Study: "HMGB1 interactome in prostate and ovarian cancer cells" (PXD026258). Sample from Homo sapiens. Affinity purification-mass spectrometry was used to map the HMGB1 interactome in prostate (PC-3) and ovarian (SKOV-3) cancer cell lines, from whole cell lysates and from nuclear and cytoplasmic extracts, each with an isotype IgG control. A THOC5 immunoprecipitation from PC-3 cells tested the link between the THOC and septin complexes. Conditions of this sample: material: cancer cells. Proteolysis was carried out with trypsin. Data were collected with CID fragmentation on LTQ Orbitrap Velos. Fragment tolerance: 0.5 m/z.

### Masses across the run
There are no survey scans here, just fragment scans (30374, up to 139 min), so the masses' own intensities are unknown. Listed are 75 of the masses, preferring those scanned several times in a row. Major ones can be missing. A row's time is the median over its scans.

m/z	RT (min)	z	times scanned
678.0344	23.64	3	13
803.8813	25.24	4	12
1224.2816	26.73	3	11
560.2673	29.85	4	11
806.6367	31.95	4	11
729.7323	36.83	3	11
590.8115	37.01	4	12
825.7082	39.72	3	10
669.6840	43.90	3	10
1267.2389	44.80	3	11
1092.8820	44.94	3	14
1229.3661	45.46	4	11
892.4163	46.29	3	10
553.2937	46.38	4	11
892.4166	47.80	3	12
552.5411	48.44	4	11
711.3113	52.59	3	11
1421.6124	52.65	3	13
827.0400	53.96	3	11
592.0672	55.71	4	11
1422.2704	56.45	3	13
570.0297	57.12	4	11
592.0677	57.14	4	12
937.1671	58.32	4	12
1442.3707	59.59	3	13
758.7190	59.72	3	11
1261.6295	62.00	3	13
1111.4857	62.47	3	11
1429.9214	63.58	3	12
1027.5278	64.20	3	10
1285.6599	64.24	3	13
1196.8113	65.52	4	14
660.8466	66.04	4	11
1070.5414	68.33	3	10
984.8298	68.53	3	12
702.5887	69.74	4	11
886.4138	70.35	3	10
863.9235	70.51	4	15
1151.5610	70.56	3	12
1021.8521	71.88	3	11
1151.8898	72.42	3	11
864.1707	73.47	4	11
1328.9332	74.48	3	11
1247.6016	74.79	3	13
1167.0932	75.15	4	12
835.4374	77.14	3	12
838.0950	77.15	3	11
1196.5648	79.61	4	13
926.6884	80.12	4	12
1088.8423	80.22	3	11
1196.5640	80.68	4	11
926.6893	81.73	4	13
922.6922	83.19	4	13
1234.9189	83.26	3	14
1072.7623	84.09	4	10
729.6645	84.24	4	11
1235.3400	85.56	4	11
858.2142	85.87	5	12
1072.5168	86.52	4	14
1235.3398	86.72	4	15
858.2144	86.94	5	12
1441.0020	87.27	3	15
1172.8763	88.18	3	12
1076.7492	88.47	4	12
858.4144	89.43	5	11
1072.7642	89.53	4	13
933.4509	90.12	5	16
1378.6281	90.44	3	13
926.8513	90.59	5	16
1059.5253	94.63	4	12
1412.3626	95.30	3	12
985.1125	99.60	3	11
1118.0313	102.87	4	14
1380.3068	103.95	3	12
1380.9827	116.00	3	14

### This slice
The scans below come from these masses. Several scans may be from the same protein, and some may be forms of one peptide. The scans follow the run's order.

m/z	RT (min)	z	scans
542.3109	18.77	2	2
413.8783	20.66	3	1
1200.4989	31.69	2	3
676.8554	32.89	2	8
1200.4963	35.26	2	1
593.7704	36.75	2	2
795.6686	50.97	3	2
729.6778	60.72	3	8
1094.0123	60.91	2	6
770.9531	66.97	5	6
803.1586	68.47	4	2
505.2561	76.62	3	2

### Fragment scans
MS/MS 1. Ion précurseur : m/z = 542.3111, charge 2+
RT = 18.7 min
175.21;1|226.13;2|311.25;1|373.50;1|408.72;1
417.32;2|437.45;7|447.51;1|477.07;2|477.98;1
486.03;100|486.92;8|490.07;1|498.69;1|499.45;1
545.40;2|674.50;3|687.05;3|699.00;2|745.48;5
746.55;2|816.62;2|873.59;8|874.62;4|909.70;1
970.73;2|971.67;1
Peak identities: 175.21 (y1 +R); 417.32 (y3 +IE); 545.40 (y4 +K); 674.50 (y5 +E); 745.48 (y6 +A); 873.59 (y8 +GA); 437.45 (y8^2); 970.73 (y9 +P); 486.03 (y9^2); 477.07 (y9-H2O^2); 746.55 (y6 M+1); 874.62 (y8 M+1); 971.67 (y9 M+1)
Suggested sequence: IPGAAEKIER (confidence 0.99)

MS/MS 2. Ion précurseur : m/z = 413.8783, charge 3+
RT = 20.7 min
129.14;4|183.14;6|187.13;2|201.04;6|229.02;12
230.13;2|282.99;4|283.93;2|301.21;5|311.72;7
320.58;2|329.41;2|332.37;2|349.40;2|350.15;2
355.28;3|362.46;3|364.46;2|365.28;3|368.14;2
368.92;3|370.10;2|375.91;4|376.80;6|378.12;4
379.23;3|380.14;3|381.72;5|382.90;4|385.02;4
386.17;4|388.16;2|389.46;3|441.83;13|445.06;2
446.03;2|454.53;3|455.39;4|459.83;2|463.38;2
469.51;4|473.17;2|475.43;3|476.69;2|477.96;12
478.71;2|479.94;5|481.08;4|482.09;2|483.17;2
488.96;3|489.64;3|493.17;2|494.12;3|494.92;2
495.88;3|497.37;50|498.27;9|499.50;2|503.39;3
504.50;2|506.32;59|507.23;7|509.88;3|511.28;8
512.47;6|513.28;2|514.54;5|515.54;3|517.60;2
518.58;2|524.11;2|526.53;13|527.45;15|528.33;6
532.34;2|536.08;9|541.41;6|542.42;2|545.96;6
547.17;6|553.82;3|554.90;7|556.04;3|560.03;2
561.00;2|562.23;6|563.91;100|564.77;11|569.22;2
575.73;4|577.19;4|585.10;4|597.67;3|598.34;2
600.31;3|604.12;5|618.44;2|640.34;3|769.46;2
Peak identities: 511.28 (y4); 640.34 (y5 +E); 769.46 (y6 +E); 441.83 (y7^2 +I); 506.32 (y8^2 +E); 563.91 (y9^2 +D); 229.02 (b2 +LD); 600.31 (b5 +EIE); 497.37 (y8-H2O^2)
Suggested sequence: LDEIEEHNIK (confidence 0.99)

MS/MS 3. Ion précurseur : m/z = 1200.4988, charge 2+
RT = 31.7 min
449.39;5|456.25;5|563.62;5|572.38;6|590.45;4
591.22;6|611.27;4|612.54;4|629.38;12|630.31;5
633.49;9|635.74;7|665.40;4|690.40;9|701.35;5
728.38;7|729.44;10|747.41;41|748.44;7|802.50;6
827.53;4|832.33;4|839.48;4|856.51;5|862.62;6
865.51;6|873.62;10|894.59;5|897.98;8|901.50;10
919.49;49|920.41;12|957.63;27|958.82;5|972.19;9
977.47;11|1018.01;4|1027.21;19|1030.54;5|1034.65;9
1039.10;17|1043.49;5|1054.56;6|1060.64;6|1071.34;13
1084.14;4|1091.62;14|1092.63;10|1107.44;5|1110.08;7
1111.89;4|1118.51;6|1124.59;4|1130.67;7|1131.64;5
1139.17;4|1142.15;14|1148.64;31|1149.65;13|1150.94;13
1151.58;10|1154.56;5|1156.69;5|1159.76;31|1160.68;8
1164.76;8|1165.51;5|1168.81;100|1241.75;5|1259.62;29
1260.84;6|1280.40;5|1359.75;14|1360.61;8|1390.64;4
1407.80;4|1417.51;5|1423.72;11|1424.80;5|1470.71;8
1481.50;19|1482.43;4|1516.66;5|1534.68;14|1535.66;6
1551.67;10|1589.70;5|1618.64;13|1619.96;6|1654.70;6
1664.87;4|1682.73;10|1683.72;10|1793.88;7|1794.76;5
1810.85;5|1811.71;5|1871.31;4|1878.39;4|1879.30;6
Peak identities: 449.39 (y4); 633.49 (y6 +AL); 690.40 (y7 +G); 747.41 (y8 +G); 862.62 (y9 +D); 919.49 (y10 +G); 1034.65 (y11 +D); 1091.62 (y12 +G); 1148.64 (y13 +G); 1423.72 (y15 +M[+15.9949]Q); 1551.67 (y16 +Q); 1682.73 (y17 +M); 1071.34 (y21^2); 590.45 (b5); 977.47 (b8 +QMQ); 1124.59 (b9 +M[+15.9949]); 1481.50 (b13); 1142.15 (b22^2); 729.44 (y8-H2O); 901.50 (y10-H2O); 1130.67 (y13-H2O); 1259.62 (y14-NH3); 1534.68 (y16-NH3); 1664.87 (y17-H2O); 1793.88 (y18-NH3); 572.38 (b5-H2O); 701.35 (b6-NH3); 832.33 (b7-NH3); 1107.44 (b9-NH3); 748.44 (y8 M+1); 920.41 (y10 M+1); 1092.63 (y12 M+1); 1131.64 (y13-H2O M+1); 1149.65 (y13 M+1); 1424.80 (y15 M+1); 1482.43 (b13 M+1); 1535.66 (y16-NH3 M+1); 1683.72 (y17 M+1); 1794.76 (y18-NH3 M+1)
Suggested sequence: MQAQMQMQM[+15.9949]QGGDGDGGALGHHV (confidence 0.95)

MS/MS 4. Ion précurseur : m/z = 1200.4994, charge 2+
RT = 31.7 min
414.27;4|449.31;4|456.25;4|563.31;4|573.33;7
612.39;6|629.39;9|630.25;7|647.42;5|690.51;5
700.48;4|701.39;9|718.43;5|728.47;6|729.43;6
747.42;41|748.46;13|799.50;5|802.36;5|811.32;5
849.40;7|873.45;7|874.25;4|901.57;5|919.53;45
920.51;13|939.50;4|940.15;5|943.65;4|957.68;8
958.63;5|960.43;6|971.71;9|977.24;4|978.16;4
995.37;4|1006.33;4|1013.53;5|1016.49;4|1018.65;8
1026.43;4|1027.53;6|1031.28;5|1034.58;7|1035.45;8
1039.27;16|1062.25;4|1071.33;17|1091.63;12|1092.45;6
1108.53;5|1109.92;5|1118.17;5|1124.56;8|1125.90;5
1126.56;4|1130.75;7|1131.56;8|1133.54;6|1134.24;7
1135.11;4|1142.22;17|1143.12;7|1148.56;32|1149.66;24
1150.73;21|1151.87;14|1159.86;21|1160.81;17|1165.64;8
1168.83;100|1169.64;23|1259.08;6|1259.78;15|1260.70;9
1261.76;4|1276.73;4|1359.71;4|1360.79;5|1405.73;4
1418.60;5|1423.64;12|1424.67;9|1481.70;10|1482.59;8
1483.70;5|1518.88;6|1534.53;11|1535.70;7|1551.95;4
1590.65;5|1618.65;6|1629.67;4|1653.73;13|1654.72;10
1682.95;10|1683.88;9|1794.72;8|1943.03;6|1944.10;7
The same precursor as scan 3 and at about the same time. Shared peaks include that scan's y8, y10, y11, y12, y13, y15, y17 and y21^2.
Peak identities: 449.31 (y4); 690.51 (y7 +GAL); 747.42 (y8 +G); 919.53 (y10 +GD); 1034.58 (y11 +D); 1091.63 (y12 +G); 1148.56 (y13 +G); 1276.73 (y14 +Q); 1423.64 (y15 +M[+15.9949]); 1682.95 (y17 +MQ); 971.71 (y19^2 +MQ); 1071.33 (y21^2 +AQ); 718.43 (b6); 849.40 (b7 +M); 1124.56 (b9 +QM[+15.9949]); 1481.70 (b13); 1653.73 (b15 +GD); 1142.22 (b22^2); 729.43 (y8-H2O); 901.57 (y10-H2O); 1016.49 (y11-H2O); 1405.73 (y15-H2O); 573.33 (b5-NH3); 700.48 (b6-H2O); 701.39 (b6-NH3); 960.43 (b8-NH3); 748.46 (y8 M+1); 920.51 (y10 M+1); 1092.45 (y12 M+1); 1149.66 (y13 M+1); 1424.67 (y15 M+1); 1482.59 (b13 M+1); 1654.72 (b15 M+1); 1683.88 (y17 M+1)
Suggested sequence: MQAQMQMQM[+15.9949]QGGDGDGGALGHHV (confidence 0.99)

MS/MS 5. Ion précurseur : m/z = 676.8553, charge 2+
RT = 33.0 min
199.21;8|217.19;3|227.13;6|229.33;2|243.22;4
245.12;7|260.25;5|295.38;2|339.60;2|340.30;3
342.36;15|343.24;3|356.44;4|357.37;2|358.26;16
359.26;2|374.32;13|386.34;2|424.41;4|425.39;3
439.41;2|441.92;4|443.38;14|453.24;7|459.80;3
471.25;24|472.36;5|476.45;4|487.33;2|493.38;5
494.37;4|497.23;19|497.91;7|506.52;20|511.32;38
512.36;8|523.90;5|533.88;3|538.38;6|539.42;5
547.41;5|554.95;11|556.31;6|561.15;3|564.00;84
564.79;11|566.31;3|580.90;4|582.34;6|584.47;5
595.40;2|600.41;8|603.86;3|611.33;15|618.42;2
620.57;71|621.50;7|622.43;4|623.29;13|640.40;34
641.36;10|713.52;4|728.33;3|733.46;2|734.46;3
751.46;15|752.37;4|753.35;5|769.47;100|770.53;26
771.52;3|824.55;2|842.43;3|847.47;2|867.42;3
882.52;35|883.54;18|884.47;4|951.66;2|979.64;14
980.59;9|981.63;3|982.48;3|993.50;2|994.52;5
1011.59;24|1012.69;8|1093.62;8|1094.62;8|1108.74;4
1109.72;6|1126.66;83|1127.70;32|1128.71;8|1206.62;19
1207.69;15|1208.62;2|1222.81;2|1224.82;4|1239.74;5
Against scan 2, this peptide measures about 113.08 Da heavier. Shared peaks include that scan's y4, y5, y6, y8^2 and y9^2. Moved by the same mass: scan 2's b2 to 342.36 (b3 here), b5 to 713.52 (b6 here).
Peak identities: 260.25 (y2 +IK); 374.32 (y3 +N); 511.32 (y4 +H); 640.40 (y5 +E); 769.47 (y6 +E); 882.52 (y7 +I); 1011.59 (y8 +E); 506.52 (y8^2); 1126.66 (y9 +D); 564.00 (y9^2); 1239.74 (y10 +L); 620.57 (y10^2); 342.36 (b3 +ILD); 471.25 (b4 +E); 584.47 (b5 +I); 713.52 (b6 +E); 842.43 (b7 +E); 979.64 (b8 +H); 1093.62 (b9 +N); 1206.62 (b10 +I); 243.22 (y2-NH3); 493.38 (y4-H2O); 623.29 (y5-NH3); 751.46 (y6-H2O); 993.50 (y8-H2O); 994.52 (y8-NH3); 554.95 (y9-H2O^2); 611.33 (y10-H2O^2); 453.24 (b4-H2O); 566.31 (b5-H2O); 824.55 (b7-H2O); 199.21 (a2); 443.38 (a4); 472.36 (b4 M+1); 512.36 (y4 M+1); 641.36 (y5 M+1); 770.53 (y6 M+1); 883.54 (y7 M+1); 980.59 (b8 M+1); 1012.69 (y8 M+1); 1127.70 (y9 M+1); 1207.69 (b10 M+1)
Suggested sequence: ILDEIEEHNIK (confidence 0.99)

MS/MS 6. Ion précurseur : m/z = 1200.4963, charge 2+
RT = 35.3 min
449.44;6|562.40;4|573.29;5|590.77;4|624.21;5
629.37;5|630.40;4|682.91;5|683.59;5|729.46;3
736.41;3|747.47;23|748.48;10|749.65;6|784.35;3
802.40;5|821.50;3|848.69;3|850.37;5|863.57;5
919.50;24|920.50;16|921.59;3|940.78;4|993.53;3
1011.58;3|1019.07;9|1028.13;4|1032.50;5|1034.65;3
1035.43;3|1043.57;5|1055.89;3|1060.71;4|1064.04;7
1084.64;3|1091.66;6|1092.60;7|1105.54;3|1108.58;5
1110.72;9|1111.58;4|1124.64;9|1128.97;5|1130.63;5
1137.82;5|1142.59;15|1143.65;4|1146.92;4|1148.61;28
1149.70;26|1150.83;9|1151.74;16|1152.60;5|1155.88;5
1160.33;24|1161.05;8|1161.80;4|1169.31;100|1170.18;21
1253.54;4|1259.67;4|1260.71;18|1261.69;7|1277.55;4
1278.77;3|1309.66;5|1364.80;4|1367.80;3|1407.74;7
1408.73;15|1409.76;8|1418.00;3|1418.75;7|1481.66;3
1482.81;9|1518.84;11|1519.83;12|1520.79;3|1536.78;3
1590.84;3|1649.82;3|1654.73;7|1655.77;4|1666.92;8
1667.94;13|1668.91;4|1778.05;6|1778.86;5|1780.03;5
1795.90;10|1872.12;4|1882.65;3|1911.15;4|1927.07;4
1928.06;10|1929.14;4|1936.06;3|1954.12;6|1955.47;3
Same precursor as scan 3, but 4 min later. A modification may sit on another residue here, which would move the fragments between the two sites. Recurring here: that scan's b9, b13, y4, y8, y10, y11, y12 and y13.
Peak identities: 449.44 (y4); 562.40 (y5 +L); 747.47 (y8 +GGA); 919.50 (y10 +GD); 1034.65 (y11 +D); 1091.66 (y12 +G); 1148.61 (y13 +G); 1407.74 (y15 +MQ); 1666.92 (y17 +MQ); 993.53 (b8); 1124.64 (b9 +M); 1309.66 (b11 +QG); 1481.66 (b13 +GD); 729.46 (y8-H2O); 1130.63 (y13-H2O); 1259.67 (y14-NH3); 1518.84 (y16-NH3); 1649.82 (y17-NH3); 748.48 (y8 M+1); 920.50 (y10 M+1); 1519.83 (y16-NH3 M+1)
Suggested sequence: MQAQM[+15.9949]QMQMQGGDGDGGALGHHV (confidence 0.50); else M[+15.9949]QAQMQMQMQGGDGDGGALGHHV (confidence 0.30); else MQAQMQM[+15.9949]QMQGGDGDGGALGHHV (confidence 0.15)

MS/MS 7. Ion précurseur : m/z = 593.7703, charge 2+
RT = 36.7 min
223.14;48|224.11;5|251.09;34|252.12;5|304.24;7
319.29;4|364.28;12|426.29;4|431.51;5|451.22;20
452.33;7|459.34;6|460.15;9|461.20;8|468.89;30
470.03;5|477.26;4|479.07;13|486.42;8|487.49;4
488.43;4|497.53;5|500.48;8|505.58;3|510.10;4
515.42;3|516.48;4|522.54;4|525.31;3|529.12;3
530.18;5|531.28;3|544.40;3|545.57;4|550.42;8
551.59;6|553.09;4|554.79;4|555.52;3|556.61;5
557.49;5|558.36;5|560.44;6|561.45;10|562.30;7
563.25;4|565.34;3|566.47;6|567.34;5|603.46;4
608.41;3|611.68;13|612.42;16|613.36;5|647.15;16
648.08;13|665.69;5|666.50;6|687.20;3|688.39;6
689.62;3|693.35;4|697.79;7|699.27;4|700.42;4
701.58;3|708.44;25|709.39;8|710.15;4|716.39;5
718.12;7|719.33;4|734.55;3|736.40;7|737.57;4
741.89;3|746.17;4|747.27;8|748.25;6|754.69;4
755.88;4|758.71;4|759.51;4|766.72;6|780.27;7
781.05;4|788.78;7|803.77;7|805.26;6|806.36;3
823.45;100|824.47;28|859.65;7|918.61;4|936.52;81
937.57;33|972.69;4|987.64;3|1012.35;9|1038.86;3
Peak identities: 304.24 (y2 +ER); 451.22 (y3 +F); 708.44 (y5 +EQ); 823.45 (y6 +D); 936.52 (y7 +I); 468.89 (y7^2); 550.42 (y8^2 +Y); 251.09 (b2 +SY); 364.28 (b3 +I); 479.07 (b4 +D); 608.41 (b5 +E); 736.40 (b6 +Q); 1012.35 (b8 +FE); 561.45 (y4-H2O); 223.14 (a2); 452.33 (y3 M+1); 709.39 (y5 M+1); 824.47 (y6 M+1); 937.57 (y7 M+1)
Suggested sequence: SYIDEQFER (confidence 0.99)

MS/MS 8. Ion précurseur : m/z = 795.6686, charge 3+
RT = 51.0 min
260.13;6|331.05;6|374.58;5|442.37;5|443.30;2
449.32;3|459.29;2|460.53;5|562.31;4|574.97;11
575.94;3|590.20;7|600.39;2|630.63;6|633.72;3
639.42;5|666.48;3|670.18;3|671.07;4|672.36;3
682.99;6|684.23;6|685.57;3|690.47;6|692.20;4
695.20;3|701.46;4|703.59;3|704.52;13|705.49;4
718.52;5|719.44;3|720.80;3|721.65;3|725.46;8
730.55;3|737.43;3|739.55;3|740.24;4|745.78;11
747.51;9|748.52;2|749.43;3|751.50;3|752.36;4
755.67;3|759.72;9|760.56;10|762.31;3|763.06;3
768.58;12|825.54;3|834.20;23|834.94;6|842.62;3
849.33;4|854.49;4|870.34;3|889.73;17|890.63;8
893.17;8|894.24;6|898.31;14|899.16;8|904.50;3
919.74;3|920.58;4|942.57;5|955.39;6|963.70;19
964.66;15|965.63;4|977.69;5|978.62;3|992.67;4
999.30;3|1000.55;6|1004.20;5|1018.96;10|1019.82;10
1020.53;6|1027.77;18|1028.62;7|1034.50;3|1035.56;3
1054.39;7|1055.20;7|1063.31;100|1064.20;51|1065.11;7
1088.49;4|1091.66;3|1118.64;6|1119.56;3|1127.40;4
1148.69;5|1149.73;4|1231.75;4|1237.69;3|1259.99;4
Relative to scan 3, the neutral mass is about 15.00 Da lighter. Shared peaks include scan 3's b5, y4, y8 and y11.
Peak identities: 449.32 (y4); 562.31 (y5 +L); 747.51 (y8 +GGA); 1034.50 (y11 +DGD); 574.97 (y13^2 +GG); 768.58 (y16^2 +QMQ[+0.9840]); 834.20 (y17^2 +M); 898.31 (y18^2 +Q); 963.70 (y19^2 +M); 1027.77 (y20^2 +Q); 1063.31 (y21^2 +A); 260.13 (b2 +MQ); 331.05 (b3 +A); 459.29 (b4 +Q); 590.20 (b5 +M); 849.33 (b7 +QM); 1018.96 (y20-H2O^2); 889.73 (y18-H2O^2 or y18-NH3^2); 748.52 (y8 M+1)
Suggested sequence: MQAQMQMQMQ[+0.9840]GGDGDGGALGHHV (confidence 0.65); else MQAQMQMQ[+0.9840]MQGGDGDGGALGHHV (confidence 0.25)

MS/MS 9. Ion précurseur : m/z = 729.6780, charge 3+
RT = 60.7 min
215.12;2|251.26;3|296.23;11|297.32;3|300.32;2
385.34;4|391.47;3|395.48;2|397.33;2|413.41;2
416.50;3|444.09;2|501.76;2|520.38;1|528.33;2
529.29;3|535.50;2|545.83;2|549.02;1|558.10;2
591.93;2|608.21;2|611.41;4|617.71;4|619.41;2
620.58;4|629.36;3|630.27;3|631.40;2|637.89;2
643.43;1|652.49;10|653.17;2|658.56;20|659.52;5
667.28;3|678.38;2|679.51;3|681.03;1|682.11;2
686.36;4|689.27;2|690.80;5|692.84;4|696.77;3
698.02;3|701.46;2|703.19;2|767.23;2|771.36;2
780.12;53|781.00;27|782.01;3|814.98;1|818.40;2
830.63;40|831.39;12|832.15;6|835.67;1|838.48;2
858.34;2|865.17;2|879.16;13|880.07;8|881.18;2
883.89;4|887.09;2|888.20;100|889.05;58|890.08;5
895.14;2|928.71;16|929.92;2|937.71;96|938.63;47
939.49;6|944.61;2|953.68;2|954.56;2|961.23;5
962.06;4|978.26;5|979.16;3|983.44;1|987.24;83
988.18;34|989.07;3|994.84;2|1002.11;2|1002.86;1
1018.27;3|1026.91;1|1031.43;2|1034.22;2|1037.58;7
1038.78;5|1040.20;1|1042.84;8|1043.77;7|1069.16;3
Peak identities: 780.12 (y14^2); 830.63 (y15^2 +T); 888.20 (y16^2 +D); 937.71 (y17^2 +V); 987.24 (y18^2 +V); 658.56 (y18^3); 1037.58 (y19^2 +T); 215.12 (b2 +LT); 413.41 (b4 +VV); 528.33 (b5 +D); 629.36 (b6 +T); 879.16 (y16-H2O^2); 296.23 (b3-H2O)
Suggested sequence: LTVVDTPGYGDAINCRDCFK (confidence 0.90)

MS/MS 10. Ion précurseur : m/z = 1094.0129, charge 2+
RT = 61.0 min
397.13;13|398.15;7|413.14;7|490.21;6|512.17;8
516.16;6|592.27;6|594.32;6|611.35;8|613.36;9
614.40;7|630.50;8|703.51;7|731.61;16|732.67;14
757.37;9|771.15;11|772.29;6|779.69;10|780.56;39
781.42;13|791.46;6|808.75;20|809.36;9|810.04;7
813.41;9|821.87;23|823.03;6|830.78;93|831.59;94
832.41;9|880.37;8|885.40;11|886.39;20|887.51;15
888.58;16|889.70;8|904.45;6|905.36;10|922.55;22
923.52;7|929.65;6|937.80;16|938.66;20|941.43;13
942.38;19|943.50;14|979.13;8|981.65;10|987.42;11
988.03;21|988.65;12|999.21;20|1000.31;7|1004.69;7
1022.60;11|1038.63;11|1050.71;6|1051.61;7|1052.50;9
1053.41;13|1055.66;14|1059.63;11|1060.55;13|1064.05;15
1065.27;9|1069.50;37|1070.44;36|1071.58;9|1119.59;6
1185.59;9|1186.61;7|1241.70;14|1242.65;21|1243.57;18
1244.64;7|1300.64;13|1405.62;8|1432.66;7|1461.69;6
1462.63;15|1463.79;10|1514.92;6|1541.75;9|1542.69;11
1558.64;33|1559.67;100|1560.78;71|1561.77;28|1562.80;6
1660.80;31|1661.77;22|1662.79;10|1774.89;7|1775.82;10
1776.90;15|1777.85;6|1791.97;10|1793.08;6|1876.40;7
Peak identities: 397.13 (y3 +CFK); 512.17 (y4 +D); 771.15 (y6 +CR); 885.40 (y7 +N); 1069.50 (y9 +AI); 1241.70 (y11 +GD); 1461.69 (y13 +GY); 731.61 (y13^2); 1558.64 (y14 +P); 830.78 (y15^2 +T); 1774.89 (y16 +D); 413.14 (b4); 1051.61 (y9-H2O); 1052.50 (y9-NH3); 611.35 (b6-H2O); 772.29 (y6 M+1)
Suggested sequence: LTVVDTPGYGDAINCRDCFK (confidence 0.90)

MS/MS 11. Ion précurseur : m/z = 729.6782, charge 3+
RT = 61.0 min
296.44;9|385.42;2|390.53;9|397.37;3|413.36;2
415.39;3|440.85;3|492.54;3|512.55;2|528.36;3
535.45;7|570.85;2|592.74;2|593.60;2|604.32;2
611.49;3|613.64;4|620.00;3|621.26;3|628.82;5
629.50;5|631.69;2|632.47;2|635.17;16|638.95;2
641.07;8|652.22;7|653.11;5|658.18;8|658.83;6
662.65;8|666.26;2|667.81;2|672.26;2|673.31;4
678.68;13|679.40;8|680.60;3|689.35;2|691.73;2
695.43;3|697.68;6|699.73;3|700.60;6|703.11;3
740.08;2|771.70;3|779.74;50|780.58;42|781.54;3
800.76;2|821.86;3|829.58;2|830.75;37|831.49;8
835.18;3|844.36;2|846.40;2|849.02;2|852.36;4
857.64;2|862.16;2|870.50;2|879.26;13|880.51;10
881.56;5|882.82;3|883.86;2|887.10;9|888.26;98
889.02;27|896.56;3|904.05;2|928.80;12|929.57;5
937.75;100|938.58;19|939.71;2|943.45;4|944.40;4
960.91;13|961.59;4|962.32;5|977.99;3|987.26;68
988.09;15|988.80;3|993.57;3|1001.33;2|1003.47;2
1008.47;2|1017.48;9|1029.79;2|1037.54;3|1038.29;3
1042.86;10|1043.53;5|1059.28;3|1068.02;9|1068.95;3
The same precursor as scan 9 and at about the same time. The peaks in common include that scan's b4, b5, b6, y14^2, y15^2, y16^2, y17^2 and y18^2.
Peak identities: 779.74 (y14^2); 830.75 (y15^2 +T); 888.26 (y16^2 +D); 937.75 (y17^2 +V); 987.26 (y18^2 +V); 413.36 (b4); 528.36 (b5 +D); 629.50 (b6 +T); 1003.47 (b10); 887.10 (b17-H2O^2)
Suggested sequence: LTVVDTPGYGDAINCRDCFK (confidence 0.90)

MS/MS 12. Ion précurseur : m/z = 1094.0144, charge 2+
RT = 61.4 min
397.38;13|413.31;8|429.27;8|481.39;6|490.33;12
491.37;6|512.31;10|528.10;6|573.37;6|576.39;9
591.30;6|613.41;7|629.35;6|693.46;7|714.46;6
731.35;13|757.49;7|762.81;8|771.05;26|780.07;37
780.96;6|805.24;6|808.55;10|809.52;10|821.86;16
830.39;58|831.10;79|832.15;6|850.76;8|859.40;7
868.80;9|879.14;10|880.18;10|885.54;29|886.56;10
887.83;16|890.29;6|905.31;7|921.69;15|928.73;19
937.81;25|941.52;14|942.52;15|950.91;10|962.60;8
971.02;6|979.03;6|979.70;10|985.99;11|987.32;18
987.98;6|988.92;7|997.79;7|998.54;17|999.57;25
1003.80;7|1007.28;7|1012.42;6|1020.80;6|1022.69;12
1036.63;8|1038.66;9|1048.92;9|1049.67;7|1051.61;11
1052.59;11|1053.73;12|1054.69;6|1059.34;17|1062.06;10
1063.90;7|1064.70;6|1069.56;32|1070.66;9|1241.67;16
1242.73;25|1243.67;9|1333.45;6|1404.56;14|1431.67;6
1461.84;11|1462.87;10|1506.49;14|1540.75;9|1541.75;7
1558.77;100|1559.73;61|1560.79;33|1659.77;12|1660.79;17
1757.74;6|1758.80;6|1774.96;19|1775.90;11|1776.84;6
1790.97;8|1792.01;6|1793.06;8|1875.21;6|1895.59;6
The same neutral mass as scan 11, at another charge and at about the same time. Recurring here: scan 11's b4, b6, y14^2, y15^2 and y18^2.
Peak identities: 397.38 (y3 +CFK); 512.31 (y4 +D); 885.54 (y7 +NCR); 998.54 (y8 +I); 1069.56 (y9 +A); 1241.67 (y11 +GD); 1404.56 (y12 +Y); 1461.84 (y13 +G); 731.35 (y13^2); 1558.77 (y14 +P); 780.07 (y14^2); 1659.77 (y15 +T); 830.39 (y15^2); 1774.96 (y16 +D); 987.32 (y18^2 +VV); 413.31 (b4); 629.35 (b6 +DT); 1790.97 (b17); 1051.61 (y9-H2O); 1540.75 (y14-H2O); 771.05 (y14-H2O^2); 1757.74 (y16-NH3); 879.14 (y16-H2O^2); 886.56 (y7 M+1); 1070.66 (y9 M+1); 1462.87 (y13 M+1); 1559.73 (y14 M+1); 1758.80 (y16-NH3 M+1); 1775.90 (y16 M+1); 1792.01 (b17 M+1)
Suggested sequence: LTVVDTPGYGDAINCRDCFK (confidence 0.90)

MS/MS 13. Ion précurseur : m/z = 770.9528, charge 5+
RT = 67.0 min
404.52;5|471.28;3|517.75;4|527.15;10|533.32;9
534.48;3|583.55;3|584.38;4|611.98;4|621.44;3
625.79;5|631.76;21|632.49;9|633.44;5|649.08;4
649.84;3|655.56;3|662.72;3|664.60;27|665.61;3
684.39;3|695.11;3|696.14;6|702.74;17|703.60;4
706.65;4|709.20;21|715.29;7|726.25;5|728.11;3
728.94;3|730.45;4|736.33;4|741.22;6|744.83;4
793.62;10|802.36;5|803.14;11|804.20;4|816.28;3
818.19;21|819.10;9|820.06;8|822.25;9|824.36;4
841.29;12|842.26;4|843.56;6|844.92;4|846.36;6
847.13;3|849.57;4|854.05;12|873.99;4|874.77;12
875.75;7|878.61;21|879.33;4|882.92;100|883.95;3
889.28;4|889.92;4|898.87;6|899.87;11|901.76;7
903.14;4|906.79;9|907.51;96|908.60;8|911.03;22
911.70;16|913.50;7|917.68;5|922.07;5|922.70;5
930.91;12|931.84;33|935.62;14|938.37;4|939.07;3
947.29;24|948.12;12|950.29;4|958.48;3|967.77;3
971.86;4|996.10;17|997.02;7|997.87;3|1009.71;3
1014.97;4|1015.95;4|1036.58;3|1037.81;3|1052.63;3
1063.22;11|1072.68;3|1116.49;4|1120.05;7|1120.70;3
Peak identities: 533.32 (y4); 996.10 (y16^2); 664.60 (y16^3); 471.28 (b4); 874.77 (b14^2); 930.91 (b15^2 +L); 947.29 (y15^2 or y16-H3PO4^2); 534.48 (y4 M+1)
Suggested sequence: ILDEIEEHNIKIYHLPDAES[+79.9663]DEDEDFKEQTR (confidence 0.75); else ILDEIEEHNIKIYHLPDAESDEDEDFKEQT[+79.9663]R (confidence 0.05); else other (confidence 0.20)

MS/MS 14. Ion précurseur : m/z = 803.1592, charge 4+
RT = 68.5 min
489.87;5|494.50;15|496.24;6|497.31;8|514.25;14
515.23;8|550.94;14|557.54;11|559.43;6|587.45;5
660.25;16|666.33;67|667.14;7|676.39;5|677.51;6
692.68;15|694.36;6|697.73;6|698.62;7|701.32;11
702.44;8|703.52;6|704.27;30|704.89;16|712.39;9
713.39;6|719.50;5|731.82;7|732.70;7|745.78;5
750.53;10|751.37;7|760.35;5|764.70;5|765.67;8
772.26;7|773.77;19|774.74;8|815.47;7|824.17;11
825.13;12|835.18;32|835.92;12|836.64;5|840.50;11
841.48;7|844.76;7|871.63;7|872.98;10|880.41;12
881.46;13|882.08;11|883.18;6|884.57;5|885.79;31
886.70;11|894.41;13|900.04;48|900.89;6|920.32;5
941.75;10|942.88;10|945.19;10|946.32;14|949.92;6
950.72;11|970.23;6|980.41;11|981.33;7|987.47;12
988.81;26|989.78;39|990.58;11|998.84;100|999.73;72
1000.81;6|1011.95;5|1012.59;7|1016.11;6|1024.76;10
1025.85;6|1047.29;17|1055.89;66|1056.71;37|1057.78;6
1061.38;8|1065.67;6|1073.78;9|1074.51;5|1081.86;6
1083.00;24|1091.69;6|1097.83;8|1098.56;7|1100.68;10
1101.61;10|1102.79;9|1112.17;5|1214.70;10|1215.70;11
Peak identities: 750.53 (y6); 835.18 (y15^2); 885.79 (y16^2 +T); 998.84 (y18^2 +PE); 666.33 (y18^3); 1055.89 (y19^2 +N); 704.27 (y19^3); 1112.17 (y20^2 +I); 514.25 (b4); 712.39 (b6 +PT); 840.50 (b7 +Q); 987.47 (b8 +F); 494.50 (b8^2); 1100.68 (b9 +I); 550.94 (b9^2); 1214.70 (b10 +N); 496.24 (b4-H2O); 694.36 (b6-H2O); 841.48 (b7 M+1)
Suggested sequence: [+42.0106]-SKQQPTQFINPETPGYVGFANLPNQVHR (confidence 0.95)

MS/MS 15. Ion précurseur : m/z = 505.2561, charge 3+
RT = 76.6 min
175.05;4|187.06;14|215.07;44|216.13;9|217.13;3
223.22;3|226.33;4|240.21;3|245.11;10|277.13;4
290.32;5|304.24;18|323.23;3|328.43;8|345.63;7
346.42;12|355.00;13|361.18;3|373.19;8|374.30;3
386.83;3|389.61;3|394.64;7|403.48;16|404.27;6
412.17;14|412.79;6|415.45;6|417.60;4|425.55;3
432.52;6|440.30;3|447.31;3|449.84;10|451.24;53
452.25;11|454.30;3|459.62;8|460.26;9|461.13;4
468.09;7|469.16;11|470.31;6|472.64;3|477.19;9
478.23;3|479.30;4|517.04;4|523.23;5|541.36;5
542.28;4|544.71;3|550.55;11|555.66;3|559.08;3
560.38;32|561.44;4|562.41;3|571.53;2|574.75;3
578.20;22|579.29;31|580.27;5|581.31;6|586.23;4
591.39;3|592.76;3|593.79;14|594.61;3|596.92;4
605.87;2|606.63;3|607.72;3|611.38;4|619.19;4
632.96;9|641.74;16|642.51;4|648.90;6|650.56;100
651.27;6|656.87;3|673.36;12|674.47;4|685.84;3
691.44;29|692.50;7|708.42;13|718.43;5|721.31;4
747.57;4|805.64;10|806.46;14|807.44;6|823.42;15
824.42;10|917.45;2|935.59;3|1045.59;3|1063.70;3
Compared with scan 7, the neutral mass is about 327.22 Da heavier. Recurring here: scan 7's y2, y3, y5, y6, y7^2 and y8^2. Moved by the same mass: that scan's b2 to 578.20 (b5 here), b3 to 691.44 (b6 here), b4 to 806.46 (b7 here), b5 to 935.59 (b8 here).
Peak identities: 175.05 (y1 +R); 304.24 (y2 +E); 451.24 (y3 +F); 579.29 (y4 +Q); 708.42 (y5 +E); 823.42 (y6 +D); 412.17 (y6^2); 469.16 (y7^2 +I); 550.55 (y8^2 +Y); 593.79 (y9^2 +S); 650.56 (y10^2 +I); 215.07 (b2 +TI); 578.20 (b5 +ISY); 691.44 (b6 +I); 346.42 (b6^2); 806.46 (b7 +D); 935.59 (b8 +E); 560.38 (b5-H2O); 1045.59 (b9-H2O); 452.25 (y3 M+1); 561.44 (b5-H2O M+1); 580.27 (y4 M+1); 692.50 (b6 M+1); 807.44 (b7 M+1); 824.42 (y6 M+1)
Suggested sequence: TIISYIDEQFER (confidence 0.99)

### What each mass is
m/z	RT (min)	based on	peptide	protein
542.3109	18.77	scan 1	IPGAAEKIER	SEPTIN2
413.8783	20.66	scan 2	LDEIEEHNIK	SEPTIN2
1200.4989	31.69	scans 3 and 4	MQAQMQMQM[+15.9949]QGGDGDGGALGHHV	SEPTIN2
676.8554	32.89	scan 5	ILDEIEEHNIK	SEPTIN2
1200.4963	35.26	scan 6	MQAQM[+15.9949]QMQMQGGDGDGGALGHHV (site uncertain)	SEPTIN2
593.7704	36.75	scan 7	SYIDEQFER	SEPTIN2
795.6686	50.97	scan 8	MQAQMQMQMQ[+0.9840]GGDGDGGALGHHV (site uncertain)	SEPTIN2
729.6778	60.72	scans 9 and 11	LTVVDTPGYGDAINCRDCFK	SEPTIN2
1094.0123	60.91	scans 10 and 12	LTVVDTPGYGDAINCRDCFK	SEPTIN2
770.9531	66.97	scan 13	ILDEIEEHNIKIYHLPDAES[+79.9663]DEDEDFKEQTR (uncertain)	SEPTIN2, if the peptide is right
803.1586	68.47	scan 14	[+42.0106]-SKQQPTQFINPETPGYVGFANLPNQVHR	SEPTIN2
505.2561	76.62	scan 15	TIISYIDEQFER	SEPTIN2

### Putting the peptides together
- Scans 1, 2, 3, 4, 5, 6, 7, 8, 9, 10, 11, 12, 14 and 15: 8 peptides of Septin-2 (SEPTIN2, Q15019). These scans cover residues 2-29, 68-77, 97-128, 199-209 and 339-361 of its 361 residues. Scan 13 may belong here too.